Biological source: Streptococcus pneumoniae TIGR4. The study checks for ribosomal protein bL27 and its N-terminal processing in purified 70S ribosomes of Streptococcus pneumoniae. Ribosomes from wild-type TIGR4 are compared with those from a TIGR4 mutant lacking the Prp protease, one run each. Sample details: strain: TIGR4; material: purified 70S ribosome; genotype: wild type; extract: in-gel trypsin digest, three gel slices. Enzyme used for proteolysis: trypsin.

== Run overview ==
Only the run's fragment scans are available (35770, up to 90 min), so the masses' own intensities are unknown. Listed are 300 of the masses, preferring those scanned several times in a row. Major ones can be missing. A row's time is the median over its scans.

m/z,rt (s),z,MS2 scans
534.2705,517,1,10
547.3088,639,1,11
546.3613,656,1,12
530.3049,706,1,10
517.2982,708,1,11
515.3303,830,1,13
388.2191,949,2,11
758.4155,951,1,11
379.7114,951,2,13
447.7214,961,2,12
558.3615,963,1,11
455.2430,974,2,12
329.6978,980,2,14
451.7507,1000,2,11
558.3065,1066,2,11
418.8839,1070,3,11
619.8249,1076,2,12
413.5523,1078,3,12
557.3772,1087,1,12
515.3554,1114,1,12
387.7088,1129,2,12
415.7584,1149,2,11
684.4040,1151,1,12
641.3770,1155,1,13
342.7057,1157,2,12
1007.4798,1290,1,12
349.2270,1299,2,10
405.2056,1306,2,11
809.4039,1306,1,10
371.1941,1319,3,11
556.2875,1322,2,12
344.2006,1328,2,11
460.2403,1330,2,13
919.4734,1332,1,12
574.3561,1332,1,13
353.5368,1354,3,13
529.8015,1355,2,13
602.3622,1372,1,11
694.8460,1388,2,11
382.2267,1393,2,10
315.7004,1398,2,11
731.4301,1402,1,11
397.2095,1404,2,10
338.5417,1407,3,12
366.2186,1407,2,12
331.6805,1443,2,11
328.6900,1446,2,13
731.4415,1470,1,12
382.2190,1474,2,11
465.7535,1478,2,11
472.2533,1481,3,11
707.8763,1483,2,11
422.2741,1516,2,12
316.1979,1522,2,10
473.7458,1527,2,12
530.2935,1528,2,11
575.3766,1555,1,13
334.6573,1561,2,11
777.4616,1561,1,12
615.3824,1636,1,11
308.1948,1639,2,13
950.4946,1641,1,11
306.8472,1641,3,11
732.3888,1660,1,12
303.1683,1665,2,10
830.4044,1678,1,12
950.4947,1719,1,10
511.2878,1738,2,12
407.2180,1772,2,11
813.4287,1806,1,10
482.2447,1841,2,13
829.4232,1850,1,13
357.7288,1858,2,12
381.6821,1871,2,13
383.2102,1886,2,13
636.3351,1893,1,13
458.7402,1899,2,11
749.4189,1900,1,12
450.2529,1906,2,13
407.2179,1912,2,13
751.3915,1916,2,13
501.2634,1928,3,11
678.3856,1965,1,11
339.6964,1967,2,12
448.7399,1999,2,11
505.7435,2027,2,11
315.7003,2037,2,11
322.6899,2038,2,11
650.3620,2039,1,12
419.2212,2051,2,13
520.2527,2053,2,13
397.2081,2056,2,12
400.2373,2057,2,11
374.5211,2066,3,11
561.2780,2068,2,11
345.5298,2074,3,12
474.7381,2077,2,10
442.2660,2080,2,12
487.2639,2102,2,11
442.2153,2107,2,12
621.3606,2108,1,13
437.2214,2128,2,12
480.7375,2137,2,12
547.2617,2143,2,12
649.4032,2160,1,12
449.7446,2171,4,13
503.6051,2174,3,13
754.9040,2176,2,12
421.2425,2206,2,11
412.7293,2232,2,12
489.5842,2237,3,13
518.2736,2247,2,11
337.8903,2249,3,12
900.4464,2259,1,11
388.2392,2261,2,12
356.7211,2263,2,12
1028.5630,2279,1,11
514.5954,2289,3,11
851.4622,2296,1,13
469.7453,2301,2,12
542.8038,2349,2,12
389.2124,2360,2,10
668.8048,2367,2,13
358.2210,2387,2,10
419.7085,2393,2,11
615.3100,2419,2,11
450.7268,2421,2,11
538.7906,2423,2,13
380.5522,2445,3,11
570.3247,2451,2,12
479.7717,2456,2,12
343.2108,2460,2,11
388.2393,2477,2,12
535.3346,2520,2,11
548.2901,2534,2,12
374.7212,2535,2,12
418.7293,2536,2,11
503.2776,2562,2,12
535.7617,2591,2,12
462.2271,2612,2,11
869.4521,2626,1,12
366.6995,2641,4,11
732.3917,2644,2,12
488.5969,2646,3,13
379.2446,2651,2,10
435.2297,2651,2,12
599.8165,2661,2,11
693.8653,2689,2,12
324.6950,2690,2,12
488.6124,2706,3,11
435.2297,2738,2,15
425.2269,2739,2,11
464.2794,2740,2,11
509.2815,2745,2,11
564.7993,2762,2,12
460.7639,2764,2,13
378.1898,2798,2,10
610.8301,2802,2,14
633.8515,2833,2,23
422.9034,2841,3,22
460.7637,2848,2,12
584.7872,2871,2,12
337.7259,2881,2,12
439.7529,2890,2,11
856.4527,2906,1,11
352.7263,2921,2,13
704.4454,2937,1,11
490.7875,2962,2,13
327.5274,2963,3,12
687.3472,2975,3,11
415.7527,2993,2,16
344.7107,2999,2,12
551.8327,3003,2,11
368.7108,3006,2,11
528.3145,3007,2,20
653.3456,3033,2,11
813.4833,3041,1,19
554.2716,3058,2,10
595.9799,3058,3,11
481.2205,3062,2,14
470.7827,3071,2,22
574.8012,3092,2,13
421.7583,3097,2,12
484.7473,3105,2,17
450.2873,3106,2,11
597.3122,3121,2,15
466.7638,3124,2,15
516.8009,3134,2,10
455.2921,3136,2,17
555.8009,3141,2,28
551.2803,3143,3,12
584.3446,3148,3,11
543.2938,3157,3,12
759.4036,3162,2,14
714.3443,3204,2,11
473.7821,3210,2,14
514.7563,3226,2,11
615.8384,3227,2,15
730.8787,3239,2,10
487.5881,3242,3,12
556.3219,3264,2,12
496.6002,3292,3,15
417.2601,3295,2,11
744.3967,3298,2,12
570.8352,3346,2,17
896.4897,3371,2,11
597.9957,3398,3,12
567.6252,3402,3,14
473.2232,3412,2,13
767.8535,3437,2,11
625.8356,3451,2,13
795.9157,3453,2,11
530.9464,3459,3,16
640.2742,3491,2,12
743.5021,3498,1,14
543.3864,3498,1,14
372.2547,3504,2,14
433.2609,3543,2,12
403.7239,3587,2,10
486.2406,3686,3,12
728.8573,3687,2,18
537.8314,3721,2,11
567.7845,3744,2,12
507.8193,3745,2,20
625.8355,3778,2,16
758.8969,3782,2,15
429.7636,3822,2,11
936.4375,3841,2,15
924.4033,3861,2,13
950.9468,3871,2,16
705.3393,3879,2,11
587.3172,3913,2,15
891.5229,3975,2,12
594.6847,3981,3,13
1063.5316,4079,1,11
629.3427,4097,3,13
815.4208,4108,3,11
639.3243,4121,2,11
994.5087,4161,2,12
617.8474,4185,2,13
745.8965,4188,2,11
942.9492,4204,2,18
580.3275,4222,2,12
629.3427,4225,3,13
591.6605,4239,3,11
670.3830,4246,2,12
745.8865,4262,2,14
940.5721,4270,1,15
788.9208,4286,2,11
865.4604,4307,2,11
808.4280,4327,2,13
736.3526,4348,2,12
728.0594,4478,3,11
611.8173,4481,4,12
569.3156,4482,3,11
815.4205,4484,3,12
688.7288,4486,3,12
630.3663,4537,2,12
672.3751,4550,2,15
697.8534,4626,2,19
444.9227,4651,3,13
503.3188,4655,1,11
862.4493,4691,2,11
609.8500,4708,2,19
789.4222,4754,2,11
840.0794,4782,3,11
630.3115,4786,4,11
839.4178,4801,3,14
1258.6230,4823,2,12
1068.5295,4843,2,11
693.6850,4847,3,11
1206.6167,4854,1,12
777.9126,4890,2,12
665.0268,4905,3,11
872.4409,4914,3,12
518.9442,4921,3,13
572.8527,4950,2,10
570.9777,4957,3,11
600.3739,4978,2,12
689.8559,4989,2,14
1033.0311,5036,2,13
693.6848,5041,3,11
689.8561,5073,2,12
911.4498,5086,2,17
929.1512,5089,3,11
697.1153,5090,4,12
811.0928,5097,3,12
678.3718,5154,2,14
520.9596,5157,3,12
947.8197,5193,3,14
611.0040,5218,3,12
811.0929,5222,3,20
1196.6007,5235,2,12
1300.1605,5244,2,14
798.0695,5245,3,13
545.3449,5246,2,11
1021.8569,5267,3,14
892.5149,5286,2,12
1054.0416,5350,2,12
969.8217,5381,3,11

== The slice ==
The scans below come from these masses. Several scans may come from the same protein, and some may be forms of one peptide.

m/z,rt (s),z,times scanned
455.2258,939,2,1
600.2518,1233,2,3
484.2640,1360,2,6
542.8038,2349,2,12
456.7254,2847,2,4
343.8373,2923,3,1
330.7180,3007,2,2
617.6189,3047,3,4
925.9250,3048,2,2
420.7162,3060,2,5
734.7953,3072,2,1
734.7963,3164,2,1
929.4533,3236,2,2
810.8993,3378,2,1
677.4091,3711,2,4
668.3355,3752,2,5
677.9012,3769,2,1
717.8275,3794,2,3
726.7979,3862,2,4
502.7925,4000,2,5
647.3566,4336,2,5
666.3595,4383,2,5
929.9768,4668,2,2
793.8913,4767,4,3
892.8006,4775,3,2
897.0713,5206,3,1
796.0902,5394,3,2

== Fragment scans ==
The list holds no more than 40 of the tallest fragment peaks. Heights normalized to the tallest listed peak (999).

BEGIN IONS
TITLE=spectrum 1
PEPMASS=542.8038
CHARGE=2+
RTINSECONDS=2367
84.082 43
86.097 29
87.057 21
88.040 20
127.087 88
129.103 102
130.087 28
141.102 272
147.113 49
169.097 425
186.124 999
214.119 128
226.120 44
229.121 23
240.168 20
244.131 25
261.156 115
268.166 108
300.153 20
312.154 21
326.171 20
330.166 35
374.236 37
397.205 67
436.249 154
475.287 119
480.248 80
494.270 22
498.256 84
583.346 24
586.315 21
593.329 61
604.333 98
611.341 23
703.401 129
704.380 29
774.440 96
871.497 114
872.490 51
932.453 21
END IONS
Suggested sequence: NVPAVETLNK 0.99
Protein: Penicillin-binding protein 1A (ponA, Q04707) (or a close relative)
Peak annotations: 84.082 imm(K-NH3) | 86.097 imm(L/I) | 87.057 a1 | 129.103 y1-H2O | 130.087 y1-NH3 | 141.102 PA-CO internal | 147.113 y1 | 169.097 PA internal | 186.124 a2 | 214.119 b2 | 229.121 VE internal | 244.131 y2-NH3 | 261.156 y2 | 268.166 VPA internal | 312.154 VET-H2O internal | 330.166 VET internal | 374.236 y3 | 436.249 y8++ | 475.287 y4 | 498.256 PAVET internal | 586.315 y5-H2O | 604.333 y5 | 611.341 PAVETL internal | 703.401 y6 | 774.440 y7 | 871.497 y8

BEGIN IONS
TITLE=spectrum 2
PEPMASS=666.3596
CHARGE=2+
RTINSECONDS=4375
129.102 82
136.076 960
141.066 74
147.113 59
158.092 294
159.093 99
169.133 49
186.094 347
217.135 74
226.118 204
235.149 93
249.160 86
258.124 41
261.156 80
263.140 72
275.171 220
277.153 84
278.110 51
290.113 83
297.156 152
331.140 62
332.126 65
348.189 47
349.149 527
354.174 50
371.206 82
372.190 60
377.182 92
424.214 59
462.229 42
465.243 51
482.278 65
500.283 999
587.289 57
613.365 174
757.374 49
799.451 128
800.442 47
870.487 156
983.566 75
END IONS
Suggested sequence: NAYLAWLPQAGK 0.99
Protein: Penicillin-binding protein 1A (ponA, Q04707) (or a close relative)
Peak annotations: 129.102 y1-H2O | 136.076 imm(Y) | 147.113 y1 | 158.092 a2 | 159.093 imm(W) | 226.118 PQ internal | 249.160 YL-CO internal | 258.124 AW internal | 275.171 y3 | 277.153 YL internal | 297.156 PQA internal | 331.140 b3-H2O | 332.126 b3-NH3 | 348.189 AYL internal | 349.149 b3 | 354.174 PQAG internal | 371.206 LAW internal | 462.229 b4 | 500.283 y5 | 613.365 y6 | 799.451 y7 | 870.487 y8 | 983.566 y9

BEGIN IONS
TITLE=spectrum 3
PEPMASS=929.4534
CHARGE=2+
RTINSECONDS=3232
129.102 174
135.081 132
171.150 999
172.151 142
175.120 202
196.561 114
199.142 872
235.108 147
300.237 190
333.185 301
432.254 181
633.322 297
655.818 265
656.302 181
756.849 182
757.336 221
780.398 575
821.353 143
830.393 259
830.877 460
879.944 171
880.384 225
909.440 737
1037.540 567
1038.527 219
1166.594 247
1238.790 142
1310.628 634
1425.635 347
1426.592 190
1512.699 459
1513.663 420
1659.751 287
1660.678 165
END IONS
Suggested sequence: VVFSDGSEKEFSNVGTR 0.99
Protein: Penicillin-binding protein 1A (ponA, Q04707) (or a close relative)
Peak annotations: 171.150 a2 | 172.151 a2 isotope | 175.120 y1 | 199.142 b2 | 235.108 FS internal | 333.185 y3 | 432.254 y4 | 633.322 y6 | 655.818 y12++ | 756.849 y14++ | 780.398 y7 | 821.353 b8 | 830.393 y15++ | 909.440 y8 | 1037.540 y9 | 1166.594 y10 | 1310.628 y12 | 1425.635 y13 | 1512.699 y14 | 1659.751 y15

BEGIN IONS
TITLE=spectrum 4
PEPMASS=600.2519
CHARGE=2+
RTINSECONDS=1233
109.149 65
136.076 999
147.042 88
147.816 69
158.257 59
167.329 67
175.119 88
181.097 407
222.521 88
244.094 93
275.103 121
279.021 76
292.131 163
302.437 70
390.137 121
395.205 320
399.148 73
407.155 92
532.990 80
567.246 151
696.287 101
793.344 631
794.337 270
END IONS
Suggested sequence: YQDPEGDYGR 0.99
Protein: Transcriptional regulator (SP_1942, A0A0H2US14)
Peak annotations: 136.076 imm(Y) | 175.119 y1 | 275.103 b2-NH3 | 292.131 b2 | 390.137 b3-NH3 | 395.205 y3 | 399.148 DPEG internal | 407.155 b3 | 567.246 y5 | 696.287 y6 | 793.344 y7

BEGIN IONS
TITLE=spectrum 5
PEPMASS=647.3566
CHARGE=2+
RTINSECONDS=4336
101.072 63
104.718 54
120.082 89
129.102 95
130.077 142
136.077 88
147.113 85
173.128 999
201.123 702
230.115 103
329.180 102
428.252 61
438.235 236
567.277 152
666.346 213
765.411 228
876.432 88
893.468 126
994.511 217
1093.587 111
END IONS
Suggested sequence: SIVTQVVESGFK 0.99
Protein: L-lactate dehydrogenase (ldh, P0A3M9)
Peak annotations: 101.072 imm(Q) | 120.082 imm(F) | 129.102 y1-H2O | 147.113 y1 | 173.128 a2 | 201.123 b2 | 230.115 TQ internal | 329.180 VTQ internal | 428.252 VTQV internal | 438.235 y4 | 567.277 y5 | 666.346 y6 | 765.411 y7 | 876.432 y8-NH3 | 893.468 y8 | 994.511 y9 | 1093.587 y10

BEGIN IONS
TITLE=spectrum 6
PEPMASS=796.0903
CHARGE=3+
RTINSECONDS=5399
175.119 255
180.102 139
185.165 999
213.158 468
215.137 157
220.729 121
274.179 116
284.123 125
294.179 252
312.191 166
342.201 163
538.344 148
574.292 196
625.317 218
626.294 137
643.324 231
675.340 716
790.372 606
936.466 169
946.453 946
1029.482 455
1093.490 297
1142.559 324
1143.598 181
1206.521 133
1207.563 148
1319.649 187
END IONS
Suggested sequence: VIEATEPLTILLM[Oxidation]GVDTGNVER 0.45; or VIEATEPITILLM[Oxidation]GVDTGNVER 0.45
Protein: Transcriptional regulator (SP_1942, A0A0H2US14)
Peak annotations under the best match: 175.119 y1 | 185.165 a2 | 213.158 b2 | 215.137 LT internal | 294.179 PLT-H2O internal | 312.191 PLT internal | 342.201 b3 | 574.292 y5 | 625.317 b6-H2O | 643.324 b6 | 675.340 y6 | 790.372 y7 | 946.453 y9 | 1093.490 y10 | 1319.649 y12

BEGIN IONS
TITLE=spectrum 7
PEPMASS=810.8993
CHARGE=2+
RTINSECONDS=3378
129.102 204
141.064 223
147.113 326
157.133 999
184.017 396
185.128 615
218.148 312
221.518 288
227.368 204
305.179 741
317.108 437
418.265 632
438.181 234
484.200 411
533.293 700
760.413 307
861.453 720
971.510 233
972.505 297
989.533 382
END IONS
Suggested sequence: ALSDNMQTNIDLSAK 0.99
Protein: Transcriptional regulator (SP_1942, A0A0H2US14)
Peak annotations: 129.102 y1-H2O | 147.113 y1 | 157.133 a2 | 185.128 b2 | 218.148 y2 | 305.179 y3 | 317.108 SDN internal | 418.265 y4 | 484.200 b5-NH3 | 533.293 y5 | 760.413 y7 | 861.453 y8 | 971.510 y9-H2O | 972.505 y9-NH3 | 989.533 y9

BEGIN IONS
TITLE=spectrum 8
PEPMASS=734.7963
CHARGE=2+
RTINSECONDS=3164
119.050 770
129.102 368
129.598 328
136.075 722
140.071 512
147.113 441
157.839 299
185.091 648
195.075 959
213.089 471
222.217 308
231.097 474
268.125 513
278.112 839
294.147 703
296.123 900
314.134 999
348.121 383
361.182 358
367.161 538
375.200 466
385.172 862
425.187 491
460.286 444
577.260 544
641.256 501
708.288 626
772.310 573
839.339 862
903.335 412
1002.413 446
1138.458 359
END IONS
Suggested sequence: ETTAYMMTDMM[Oxidation]K 0.80; or ETTAYMMTDM[Oxidation]MK 0.15
Protein: Penicillin-binding protein 1A (ponA, Q04707) (or a close relative)
Peak annotations under the best match: 129.102 y1-H2O | 136.075 imm(Y) | 147.113 y1 | 213.089 b2-H2O | 231.097 b2 | 294.147 y2 | 314.134 b3-H2O | 348.121 MTD internal | 385.172 b4-H2O | 425.187 y3 | 577.260 y5-CH4SO | 641.256 y5 | 772.310 y6 | 839.339 y7-CH4SO | 903.335 y7 | 1002.413 y8-CH4SO

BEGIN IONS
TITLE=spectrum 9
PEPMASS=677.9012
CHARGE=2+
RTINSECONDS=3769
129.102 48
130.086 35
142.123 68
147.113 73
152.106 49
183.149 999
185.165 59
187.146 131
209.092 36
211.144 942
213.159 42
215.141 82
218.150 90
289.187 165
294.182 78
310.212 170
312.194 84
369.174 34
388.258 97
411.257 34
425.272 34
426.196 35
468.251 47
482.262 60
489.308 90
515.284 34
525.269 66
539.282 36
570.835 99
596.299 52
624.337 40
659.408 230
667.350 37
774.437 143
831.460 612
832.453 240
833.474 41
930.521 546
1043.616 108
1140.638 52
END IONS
Suggested sequence: LTPLVGDGLTVAAK 0.50; or LTPIVGDGLTVAAK 0.50
Protein: Penicillin-binding protein 1A (ponA, Q04707) (or a close relative)
Peak annotations under the best match: 129.102 y1-H2O | 130.086 y1-NH3 | 147.113 y1 | 183.149 PL-CO internal | 185.165 LV-CO internal | 187.146 a2 | 211.144 PL internal | 213.159 LV internal | 215.141 b2 | 218.150 y2 | 289.187 y3 | 294.182 b3-H2O | 310.212 PLV internal | 312.194 b3 | 388.258 y4 | 425.272 b4 | 482.262 PLVGD internal | 489.308 y5 | 539.282 PLVGDG internal | 570.835 y12++ | 659.408 y7 | 774.437 y8 | 831.460 y9 | 930.521 y10 | 1043.616 y11

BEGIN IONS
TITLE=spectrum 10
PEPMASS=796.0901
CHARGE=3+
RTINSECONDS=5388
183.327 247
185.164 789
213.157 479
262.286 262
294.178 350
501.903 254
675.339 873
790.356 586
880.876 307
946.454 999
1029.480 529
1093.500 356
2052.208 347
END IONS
Suggested sequence: VIEATEPLTILLM[Oxidation]GVDTGNVER 0.30; or VIEATEPITILLM[Oxidation]GVDTGNVER 0.30
Protein: Transcriptional regulator (SP_1942, A0A0H2US14), if the peptide is right
Peak annotations under the best match: 185.164 a2 | 213.157 b2 | 675.339 y6 | 790.356 y7 | 946.454 y9 | 1093.500 y10

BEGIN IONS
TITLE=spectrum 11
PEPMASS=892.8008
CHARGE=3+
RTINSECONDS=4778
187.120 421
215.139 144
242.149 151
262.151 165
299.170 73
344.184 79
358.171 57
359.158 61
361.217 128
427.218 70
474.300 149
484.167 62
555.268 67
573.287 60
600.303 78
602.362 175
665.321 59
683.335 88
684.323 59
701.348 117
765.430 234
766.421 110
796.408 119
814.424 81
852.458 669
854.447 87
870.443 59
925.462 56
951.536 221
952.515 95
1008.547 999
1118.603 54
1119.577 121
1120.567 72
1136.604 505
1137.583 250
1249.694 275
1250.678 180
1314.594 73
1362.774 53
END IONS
Suggested sequence: TIETQQLQGEGEILQGVSYQIVSR 0.99
Protein: Transcriptional regulator (SP_1942, A0A0H2US14)
Peak annotations: 215.139 b2 | 242.149 QL internal | 262.151 y2 | 299.170 LQG internal | 344.184 b3 | 358.171 TQQ internal | 359.158 ETQ internal | 361.217 y3 | 427.218 b4-H2O | 474.300 y4 | 555.268 b5-H2O | 573.287 b5 | 602.362 y5 | 683.335 b6-H2O | 684.323 b6-NH3 | 701.348 b6 | 765.430 y6 | 766.421 y14-NH3++ | 796.408 b7-H2O | 814.424 b7 | 852.458 y7 | 925.462 b8-NH3 | 951.536 y8 | 1008.547 y9 | 1118.603 y10-H2O | 1119.577 y10-NH3 | 1136.604 y10 | 1249.694 y11 | 1362.774 y12

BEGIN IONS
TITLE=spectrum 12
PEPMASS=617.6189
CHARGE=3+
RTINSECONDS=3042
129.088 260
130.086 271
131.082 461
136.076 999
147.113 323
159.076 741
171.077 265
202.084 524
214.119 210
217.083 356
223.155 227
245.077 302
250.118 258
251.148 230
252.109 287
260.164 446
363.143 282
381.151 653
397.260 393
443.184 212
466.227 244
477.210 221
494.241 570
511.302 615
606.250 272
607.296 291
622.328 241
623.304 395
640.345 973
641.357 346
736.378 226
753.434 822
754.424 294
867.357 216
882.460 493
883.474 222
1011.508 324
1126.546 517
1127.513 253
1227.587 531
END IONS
Suggested sequence: TGTSNYTDEEIENHIK 0.99
Protein: Penicillin-binding protein 1A (ponA, Q04707) (or a close relative)
Peak annotations: 130.086 y1-NH3 | 131.082 a2 | 136.076 imm(Y) | 147.113 y1 | 159.076 b2 | 202.084 SN internal | 217.083 TD internal | 245.077 DE internal | 252.109 NH internal | 363.143 ENH-H2O internal | 381.151 ENH internal | 397.260 y3 | 443.184 b5-H2O | 494.241 IENH internal | 511.302 y4 | 606.250 b6-H2O | 622.328 y5-H2O | 623.304 y5-NH3 | 640.345 y5 | 753.434 y6 | 882.460 y7 | 1011.508 y8 | 1126.546 y9 | 1227.587 y10

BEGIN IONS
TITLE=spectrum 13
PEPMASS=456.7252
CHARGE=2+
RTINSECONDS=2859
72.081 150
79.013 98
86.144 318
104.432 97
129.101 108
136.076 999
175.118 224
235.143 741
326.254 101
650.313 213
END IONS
Suggested sequence: YVMVNMR 0.90
Protein: Transcriptional regulator (SP_1942, A0A0H2US14)
Peak annotations: 72.081 imm(V) | 136.076 imm(Y) | 175.118 y1 | 235.143 a2 | 650.313 y5

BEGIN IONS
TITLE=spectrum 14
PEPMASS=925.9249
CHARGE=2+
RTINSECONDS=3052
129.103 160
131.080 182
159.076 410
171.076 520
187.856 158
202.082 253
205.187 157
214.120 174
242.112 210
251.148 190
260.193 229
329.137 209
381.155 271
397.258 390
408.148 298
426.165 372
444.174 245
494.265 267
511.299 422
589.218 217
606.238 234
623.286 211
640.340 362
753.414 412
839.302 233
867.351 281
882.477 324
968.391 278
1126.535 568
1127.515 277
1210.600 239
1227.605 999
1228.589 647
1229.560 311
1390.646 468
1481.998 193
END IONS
Same neutral mass as scan 12, in a different charge state and at about the same time. The peaks in common include that scan's b2, y3, y4, y5, y7, y9 and y10.
Suggested sequence: TGTSNYTDEEIENHIK 0.99
Protein: Penicillin-binding protein 1A (ponA, Q04707) (or a close relative)
Peak annotations: 129.103 y1-H2O | 131.080 a2 | 159.076 b2 | 202.082 SN internal | 242.112 b3-H2O | 251.148 HI internal | 260.193 y2 | 397.258 y3 | 444.174 b5-NH3 | 494.265 y4-NH3 | 511.299 y4 | 640.340 y5 | 753.414 y6 | 882.477 y7 | 1126.535 y9 | 1227.605 y10 | 1390.646 y11

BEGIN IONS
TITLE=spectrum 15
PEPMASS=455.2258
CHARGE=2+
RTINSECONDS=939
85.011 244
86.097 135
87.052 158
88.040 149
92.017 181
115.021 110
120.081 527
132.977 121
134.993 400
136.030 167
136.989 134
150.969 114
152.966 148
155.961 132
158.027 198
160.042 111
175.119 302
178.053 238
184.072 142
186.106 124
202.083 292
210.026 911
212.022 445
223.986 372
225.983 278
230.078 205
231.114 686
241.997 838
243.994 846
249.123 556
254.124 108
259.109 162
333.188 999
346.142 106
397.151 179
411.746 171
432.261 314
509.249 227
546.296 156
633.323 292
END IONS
Against scan 3, this peptide measures about 948.46 Da lighter. Recurring here: that scan's y1, y3, y4 and y6.
Suggested sequence: EFSNVGTR 0.99
Protein: Penicillin-binding protein 1A (ponA, Q04707) (or a close relative)
Peak annotations: 120.081 imm(F) | 175.119 y1 | 249.123 a2 | 259.109 b2-H2O | 333.188 y3 | 346.142 b3-H2O | 432.261 y4 | 546.296 y5 | 633.323 y6

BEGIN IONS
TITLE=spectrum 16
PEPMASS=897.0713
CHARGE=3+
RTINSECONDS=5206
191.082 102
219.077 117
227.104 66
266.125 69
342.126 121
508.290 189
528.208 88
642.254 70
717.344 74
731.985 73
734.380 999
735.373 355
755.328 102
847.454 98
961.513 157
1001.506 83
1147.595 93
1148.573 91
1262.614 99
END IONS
Suggested sequence: SMMTYLSEGSNPEDWNIPEGLYR 0.45; or SMMTYLSEGSNPEDWNIPEGIYR 0.45
Protein: Penicillin-binding protein 1A (ponA, Q04707) (or a close relative)
Peak annotations under the best match: 191.082 a2 | 219.077 b2 | 227.104 PE internal | 342.126 PED internal | 508.290 y4 | 528.208 PEDW internal | 642.254 PEDWN internal | 717.344 y6-NH3 | 734.380 y6 | 847.454 y7 | 961.513 y8 | 1147.595 y9 | 1262.614 y10

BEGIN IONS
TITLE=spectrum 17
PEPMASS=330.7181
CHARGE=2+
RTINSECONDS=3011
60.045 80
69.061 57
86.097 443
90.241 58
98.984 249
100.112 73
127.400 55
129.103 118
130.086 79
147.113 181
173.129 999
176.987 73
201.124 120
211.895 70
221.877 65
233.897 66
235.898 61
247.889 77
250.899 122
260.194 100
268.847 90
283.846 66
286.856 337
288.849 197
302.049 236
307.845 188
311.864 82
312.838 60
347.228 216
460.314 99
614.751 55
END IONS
Suggested sequence: unassigned

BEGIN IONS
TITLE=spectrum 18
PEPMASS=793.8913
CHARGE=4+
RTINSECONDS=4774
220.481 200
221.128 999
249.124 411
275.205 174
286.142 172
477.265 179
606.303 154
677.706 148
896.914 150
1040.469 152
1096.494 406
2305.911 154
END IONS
Suggested sequence: TFLNGLGIDYPSIHYSNAISSNTTESDKK 0.30; or TFLNGLGIDYPSLHYSNAISSNTTESDKK 0.30
Protein: Penicillin-binding protein 1A (ponA, Q04707) (or a close relative), if the peptide is right
Peak annotations under the best match: 221.128 a2 | 249.124 b2 | 275.205 y2 | 477.265 y4 | 606.303 y5 | 1096.494 y10

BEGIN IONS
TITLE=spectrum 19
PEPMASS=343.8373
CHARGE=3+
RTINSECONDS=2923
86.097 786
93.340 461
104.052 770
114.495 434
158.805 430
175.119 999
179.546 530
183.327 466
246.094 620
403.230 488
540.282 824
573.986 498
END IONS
Suggested sequence: MMNIHIDR 0.90
Protein: Transcriptional regulator (SP_1942, A0A0H2US14)
Peak annotations: 86.097 imm(L/I) | 104.052 imm(M) | 175.119 y1 | 403.230 y3 | 540.282 y4

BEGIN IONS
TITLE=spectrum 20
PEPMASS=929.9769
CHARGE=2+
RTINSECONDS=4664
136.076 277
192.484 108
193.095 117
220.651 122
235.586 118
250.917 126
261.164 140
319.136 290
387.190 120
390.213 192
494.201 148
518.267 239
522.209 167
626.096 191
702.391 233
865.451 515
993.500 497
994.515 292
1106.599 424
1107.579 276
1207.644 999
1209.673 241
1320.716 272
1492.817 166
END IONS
Suggested sequence: GYFGNITLQYALQQSR 0.50; or GYFGNITIQYALQQSR 0.50
Protein: Penicillin-binding protein 1A (ponA, Q04707) (or a close relative)
Peak annotations under the best match: 136.076 imm(Y) | 193.095 a2 | 390.213 y3 | 518.267 y4 | 522.209 b5-NH3 | 702.391 y6 | 865.451 y7 | 993.500 y8 | 994.515 b9 | 1106.599 y9 | 1207.644 y10 | 1320.716 y11

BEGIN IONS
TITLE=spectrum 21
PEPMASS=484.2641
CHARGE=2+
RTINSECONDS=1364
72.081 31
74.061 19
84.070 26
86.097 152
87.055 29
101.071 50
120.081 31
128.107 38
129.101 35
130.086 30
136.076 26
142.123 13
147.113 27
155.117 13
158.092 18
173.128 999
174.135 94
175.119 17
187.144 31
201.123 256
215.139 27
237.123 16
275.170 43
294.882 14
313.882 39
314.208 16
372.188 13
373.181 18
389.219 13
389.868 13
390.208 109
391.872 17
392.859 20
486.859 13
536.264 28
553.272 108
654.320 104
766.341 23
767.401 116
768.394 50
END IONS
Suggested sequence: TVLTYGTGR 0.99
Protein: Penicillin-binding protein 1A (ponA, Q04707)
Peak annotations: 72.081 imm(V) | 74.061 a1 | 86.097 imm(L/I) | 136.076 imm(Y) | 158.092 y1-NH3 | 173.128 a2 | 175.119 y1 | 187.144 LT-CO internal | 201.123 b2 | 215.139 LT internal | 314.208 b3 | 373.181 y4-NH3 | 390.208 y4 | 553.272 y5 | 654.320 y6 | 767.401 y7

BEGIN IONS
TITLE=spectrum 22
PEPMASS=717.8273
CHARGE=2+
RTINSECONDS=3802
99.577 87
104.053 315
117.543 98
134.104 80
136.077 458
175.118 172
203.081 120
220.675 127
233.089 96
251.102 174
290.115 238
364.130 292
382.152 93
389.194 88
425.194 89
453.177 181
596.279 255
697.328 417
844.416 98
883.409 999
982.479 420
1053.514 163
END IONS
Suggested sequence: YSMAVWTGYSNR 0.99
Protein: Penicillin-binding protein 1A (ponA, Q04707) (or a close relative)
Peak annotations: 104.053 imm(M) | 136.077 imm(Y) | 175.118 y1 | 233.089 b2-H2O | 251.102 b2 | 290.115 SMA internal | 364.130 b3-H2O | 453.177 b4 | 596.279 y5 | 697.328 y6 | 883.409 y7 | 982.479 y8 | 1053.514 y9

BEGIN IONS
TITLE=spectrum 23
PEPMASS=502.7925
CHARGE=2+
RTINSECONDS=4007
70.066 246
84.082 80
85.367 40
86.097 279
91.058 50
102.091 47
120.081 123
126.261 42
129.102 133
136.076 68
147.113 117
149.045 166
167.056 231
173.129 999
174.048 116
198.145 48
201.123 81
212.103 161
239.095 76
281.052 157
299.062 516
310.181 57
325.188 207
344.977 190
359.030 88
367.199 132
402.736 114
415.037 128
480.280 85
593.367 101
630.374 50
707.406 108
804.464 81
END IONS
Suggested sequence: SIPNLLGYK 0.99
Protein: Transcriptional regulator (SP_1942, A0A0H2US14)
Peak annotations: 70.066 imm(P) | 84.082 imm(K-NH3) | 86.097 imm(L/I) | 129.102 y1-H2O | 136.076 imm(Y) | 147.113 y1 | 173.129 a2 | 201.123 b2 | 212.103 PN internal | 310.181 y2 | 325.188 IPN internal | 367.199 y3 | 402.736 y7++ | 480.280 y4 | 593.367 y5 | 707.406 y6 | 804.464 y7

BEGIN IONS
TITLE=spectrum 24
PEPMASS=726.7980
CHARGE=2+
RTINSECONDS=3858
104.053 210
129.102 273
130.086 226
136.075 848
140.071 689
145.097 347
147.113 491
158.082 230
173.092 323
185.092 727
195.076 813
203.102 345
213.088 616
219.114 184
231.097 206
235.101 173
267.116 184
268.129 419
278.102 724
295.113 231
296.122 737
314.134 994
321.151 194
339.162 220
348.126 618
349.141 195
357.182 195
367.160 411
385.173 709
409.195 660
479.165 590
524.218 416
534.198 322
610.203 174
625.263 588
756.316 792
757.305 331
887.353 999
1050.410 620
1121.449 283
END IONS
Suggested sequence: ETTAYMMTDMMK 0.99
Protein: Penicillin-binding protein 1A (ponA, Q04707) (or a close relative)
Peak annotations: 104.053 imm(M) | 129.102 y1-H2O | 130.086 y1-NH3 | 136.075 imm(Y) | 145.097 TA-CO internal | 147.113 y1 | 173.092 TA internal | 203.102 a2 | 213.088 b2-H2O | 231.097 b2 | 267.116 YM-CO internal | 295.113 YM internal | 314.134 b3-H2O | 385.173 b4-H2O | 409.195 y3 | 479.165 MMTD internal | 524.218 y4 | 625.263 y5 | 756.316 y6 | 887.353 y7 | 1050.410 y8 | 1121.449 y9

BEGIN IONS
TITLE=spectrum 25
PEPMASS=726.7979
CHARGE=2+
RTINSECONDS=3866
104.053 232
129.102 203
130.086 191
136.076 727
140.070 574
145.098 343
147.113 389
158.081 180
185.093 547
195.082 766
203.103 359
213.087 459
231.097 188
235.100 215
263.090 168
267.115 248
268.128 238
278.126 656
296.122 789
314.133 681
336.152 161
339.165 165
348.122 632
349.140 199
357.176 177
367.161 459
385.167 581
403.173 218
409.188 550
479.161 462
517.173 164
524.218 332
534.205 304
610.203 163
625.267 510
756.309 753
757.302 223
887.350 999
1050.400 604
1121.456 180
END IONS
The same precursor as scan 24 and at about the same time. Recurring here: that scan's y1, y3, y4, y5, y6, y7, y8 and y9.
Suggested sequence: ETTAYMMTDMMK 0.99
Protein: Penicillin-binding protein 1A (ponA, Q04707) (or a close relative)
Peak annotations: 104.053 imm(M) | 129.102 y1-H2O | 130.086 y1-NH3 | 136.076 imm(Y) | 147.113 y1 | 203.103 a2 | 213.087 b2-H2O | 231.097 b2 | 263.090 MM internal | 314.133 b3-H2O | 336.152 TAY internal | 348.122 MTD internal | 385.167 b4-H2O | 409.188 y3 | 479.161 MMTD internal | 524.218 y4 | 625.267 y5 | 756.309 y6 | 887.350 y7 | 1050.400 y8 | 1121.456 y9

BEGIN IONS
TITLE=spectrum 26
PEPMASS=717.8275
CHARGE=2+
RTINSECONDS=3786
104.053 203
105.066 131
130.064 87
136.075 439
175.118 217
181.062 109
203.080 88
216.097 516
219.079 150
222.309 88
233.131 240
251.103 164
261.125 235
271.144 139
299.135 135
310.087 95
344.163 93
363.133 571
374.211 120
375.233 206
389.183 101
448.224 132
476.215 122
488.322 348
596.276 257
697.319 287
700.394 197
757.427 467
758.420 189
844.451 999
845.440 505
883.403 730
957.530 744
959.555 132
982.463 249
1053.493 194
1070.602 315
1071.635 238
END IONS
Same precursor as scan 22 and at about the same time. Shared peaks include scan 22's b2, y1, y5, y6, y7, y8 and y9.
Suggested sequence: YSMAVWTGYSNR 0.95
Protein: Penicillin-binding protein 1A (ponA, Q04707) (or a close relative)
Peak annotations: 104.053 imm(M) | 136.075 imm(Y) | 175.118 y1 | 251.103 b2 | 389.183 SMAV internal | 596.276 y5 | 697.319 y6 | 883.403 y7 | 982.463 y8 | 1053.493 y9
Probable second peptide in the scan: SQM[Oxidation]ILSGPDILSR, charge 2, m/z 716.88; its peaks: 216.097 b2 | 363.133 b3 | 375.233 y3 | 476.215 b4 | 700.394 y6 | 844.451 y8 | 957.530 y9

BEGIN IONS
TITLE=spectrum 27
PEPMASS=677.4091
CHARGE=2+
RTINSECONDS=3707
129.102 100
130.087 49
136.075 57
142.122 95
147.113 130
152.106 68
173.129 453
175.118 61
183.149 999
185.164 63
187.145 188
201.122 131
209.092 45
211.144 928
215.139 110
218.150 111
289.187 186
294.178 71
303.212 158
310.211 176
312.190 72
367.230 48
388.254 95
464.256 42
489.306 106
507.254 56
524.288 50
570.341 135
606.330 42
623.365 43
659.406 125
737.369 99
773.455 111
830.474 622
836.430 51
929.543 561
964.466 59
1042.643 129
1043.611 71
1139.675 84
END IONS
Suggested sequence: LTPLVGNGLTVAAK 0.99
Protein: Penicillin-binding protein 1A (ponA, Q04707) (or a close relative)
Peak annotations: 129.102 y1-H2O | 130.087 y1-NH3 | 147.113 y1 | 183.149 PL-CO internal | 187.145 a2 | 201.122 y2-NH3 | 211.144 PL internal | 215.139 b2 | 218.150 y2 | 289.187 y3 | 294.178 b3-H2O | 310.211 PLV internal | 312.190 b3 | 388.254 y4 | 489.306 y5 | 570.341 y12++ | 659.406 y7 | 773.455 y8 | 830.474 y9 | 929.543 y10 | 1042.643 y11 | 1139.675 y12

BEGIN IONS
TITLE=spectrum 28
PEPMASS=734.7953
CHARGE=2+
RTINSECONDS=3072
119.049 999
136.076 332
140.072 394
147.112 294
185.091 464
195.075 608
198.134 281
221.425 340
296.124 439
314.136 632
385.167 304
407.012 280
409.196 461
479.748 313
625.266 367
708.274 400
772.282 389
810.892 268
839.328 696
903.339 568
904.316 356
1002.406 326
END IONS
Suggested sequence: ETTAYMM[Oxidation]TDMMK 0.50; or ETTAYM[Oxidation]MTDMMK 0.40
Protein: Penicillin-binding protein 1A (ponA, Q04707) (or a close relative)
Peak annotations under the best match: 136.076 imm(Y) | 147.112 y1 | 314.136 b3-H2O | 385.167 b4-H2O | 409.196 y3 | 625.266 y5 | 903.339 y7 | 1002.406 y8-CH4SO

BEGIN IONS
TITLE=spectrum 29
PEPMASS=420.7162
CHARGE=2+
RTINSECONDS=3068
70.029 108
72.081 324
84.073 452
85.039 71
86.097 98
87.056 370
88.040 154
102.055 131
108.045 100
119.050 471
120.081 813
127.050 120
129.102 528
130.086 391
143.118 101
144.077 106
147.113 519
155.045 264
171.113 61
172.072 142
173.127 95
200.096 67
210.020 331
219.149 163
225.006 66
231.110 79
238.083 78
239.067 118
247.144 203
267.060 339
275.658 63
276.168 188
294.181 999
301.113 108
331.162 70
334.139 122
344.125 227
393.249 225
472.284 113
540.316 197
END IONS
Suggested sequence: NGEFVFK 0.98
Protein: Penicillin-binding protein 1A (ponA, Q04707) (or a close relative)
Peak annotations: 72.081 imm(V) | 87.056 a1 | 102.055 imm(E) | 120.081 imm(F) | 129.102 y1-H2O | 130.086 y1-NH3 | 144.077 a2 | 147.113 y1 | 155.045 b2-NH3 | 172.072 b2 | 219.149 FV-CO internal | 247.144 FV internal | 276.168 y2-H2O | 294.181 y2 | 301.113 b3 | 334.139 GEF internal | 393.249 y3 | 540.316 y4

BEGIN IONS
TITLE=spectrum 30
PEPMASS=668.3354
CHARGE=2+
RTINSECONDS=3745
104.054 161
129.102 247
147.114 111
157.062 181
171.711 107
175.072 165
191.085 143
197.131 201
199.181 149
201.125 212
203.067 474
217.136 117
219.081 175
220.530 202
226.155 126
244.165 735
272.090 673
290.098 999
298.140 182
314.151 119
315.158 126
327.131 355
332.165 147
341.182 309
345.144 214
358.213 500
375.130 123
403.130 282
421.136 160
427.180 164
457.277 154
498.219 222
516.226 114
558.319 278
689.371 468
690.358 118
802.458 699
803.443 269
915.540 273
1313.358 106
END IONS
Suggested sequence: SDSMILMTVNPK 0.99
Protein: Transcriptional regulator (SP_1942, A0A0H2US14)
Peak annotations: 104.054 imm(M) | 129.102 y1-H2O | 147.114 y1 | 175.072 a2 | 191.085 SM-CO internal | 201.125 TV internal | 203.067 b2 | 219.081 SM internal | 226.155 y2-H2O | 244.165 y2 | 272.090 b3-H2O | 290.098 b3 | 332.165 SMI internal | 341.182 y3-NH3 | 358.213 y3 | 403.130 b4-H2O | 421.136 b4 | 457.277 y4 | 558.319 y5 | 689.371 y6 | 802.458 y7 | 915.540 y8

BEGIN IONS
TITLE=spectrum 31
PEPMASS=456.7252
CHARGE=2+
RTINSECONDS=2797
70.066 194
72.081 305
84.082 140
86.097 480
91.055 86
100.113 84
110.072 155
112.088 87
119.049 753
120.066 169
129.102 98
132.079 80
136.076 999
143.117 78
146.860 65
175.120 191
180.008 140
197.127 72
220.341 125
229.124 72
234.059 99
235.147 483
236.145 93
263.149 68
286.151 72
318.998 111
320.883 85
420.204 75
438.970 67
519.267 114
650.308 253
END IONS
Suggested sequence: YVMVNMR 0.95
Protein: Transcriptional regulator (SP_1942, A0A0H2US14)
Peak annotations: 72.081 imm(V) | 112.088 imm(R-NH3) | 136.076 imm(Y) | 175.120 y1 | 235.147 a2 | 420.204 y3 | 519.267 y4 | 650.308 y5

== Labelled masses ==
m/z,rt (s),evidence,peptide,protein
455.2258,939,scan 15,EFSNVGTR,ponA (or a close relative)
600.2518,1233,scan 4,YQDPEGDYGR,Transcriptional regulator (A0A0H2US14)
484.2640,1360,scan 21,TVLTYGTGR,ponA
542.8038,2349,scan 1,NVPAVETLNK,ponA (or a close relative)
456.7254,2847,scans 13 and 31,YVMVNMR,Transcriptional regulator (A0A0H2US14)
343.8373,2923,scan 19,MMNIHIDR,Transcriptional regulator (A0A0H2US14)
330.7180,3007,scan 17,unassigned,-
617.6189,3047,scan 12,TGTSNYTDEEIENHIK,ponA (or a close relative)
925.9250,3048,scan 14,TGTSNYTDEEIENHIK,ponA (or a close relative)
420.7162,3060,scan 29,NGEFVFK,ponA (or a close relative)
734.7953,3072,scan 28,ETTAYMM[Oxidation]TDMMK (site uncertain),ponA (or a close relative)
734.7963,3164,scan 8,ETTAYMMTDMM[Oxidation]K (site uncertain),ponA (or a close relative)
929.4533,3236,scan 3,VVFSDGSEKEFSNVGTR,ponA (or a close relative)
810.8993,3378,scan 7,ALSDNMQTNIDLSAK,Transcriptional regulator (A0A0H2US14)
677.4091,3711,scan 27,LTPLVGNGLTVAAK,ponA (or a close relative)
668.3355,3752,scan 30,SDSMILMTVNPK,Transcriptional regulator (A0A0H2US14)
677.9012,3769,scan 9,LTPLVGDGLTVAAK (I or L uncertain),ponA (or a close relative)
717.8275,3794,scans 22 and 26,YSMAVWTGYSNR,ponA (or a close relative)
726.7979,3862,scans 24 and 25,ETTAYMMTDMMK,ponA (or a close relative)
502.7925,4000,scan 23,SIPNLLGYK,Transcriptional regulator (A0A0H2US14)
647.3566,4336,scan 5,SIVTQVVESGFK,ldh
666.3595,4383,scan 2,NAYLAWLPQAGK,ponA (or a close relative)
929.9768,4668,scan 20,GYFGNITLQYALQQSR (I or L uncertain),ponA (or a close relative)
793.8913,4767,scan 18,TFLNGLGIDYPSIHYSNAISSNTTESDKK (only a guess),"ponA (or a close relative), if the peptide is right"
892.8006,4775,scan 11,TIETQQLQGEGEILQGVSYQIVSR,Transcriptional regulator (A0A0H2US14)
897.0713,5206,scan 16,SMMTYLSEGSNPEDWNIPEGLYR (I or L uncertain),ponA (or a close relative)
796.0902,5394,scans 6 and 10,VIEATEPLTILLM[Oxidation]GVDTGNVER (I or L uncertain),Transcriptional regulator (A0A0H2US14)

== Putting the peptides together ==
- Scans 1, 2, 3, 8, 9, 12, 14, 15, 16, 20, 21, 22, 24, 25, 26, 27, 28 and 29: 13 peptides of Penicillin-binding protein 1A (ponA, Q04707). These scans cover residues 414-439, 505-521, 525-573, 591-616 and 620-649 of its 719 residues. 12 of the peptides could also come from a close relative. Scan 18 may belong here too.
- Scans 4, 6, 7, 11, 13, 19, 23, 30 and 31: 8 peptides of Transcriptional regulator (SP_1942, A0A0H2US14). These scans cover residues 48-69, 77-88, 136-150, 205-214, 244-267 and 272-295 of its 338 residues. Scan 10 may belong here too.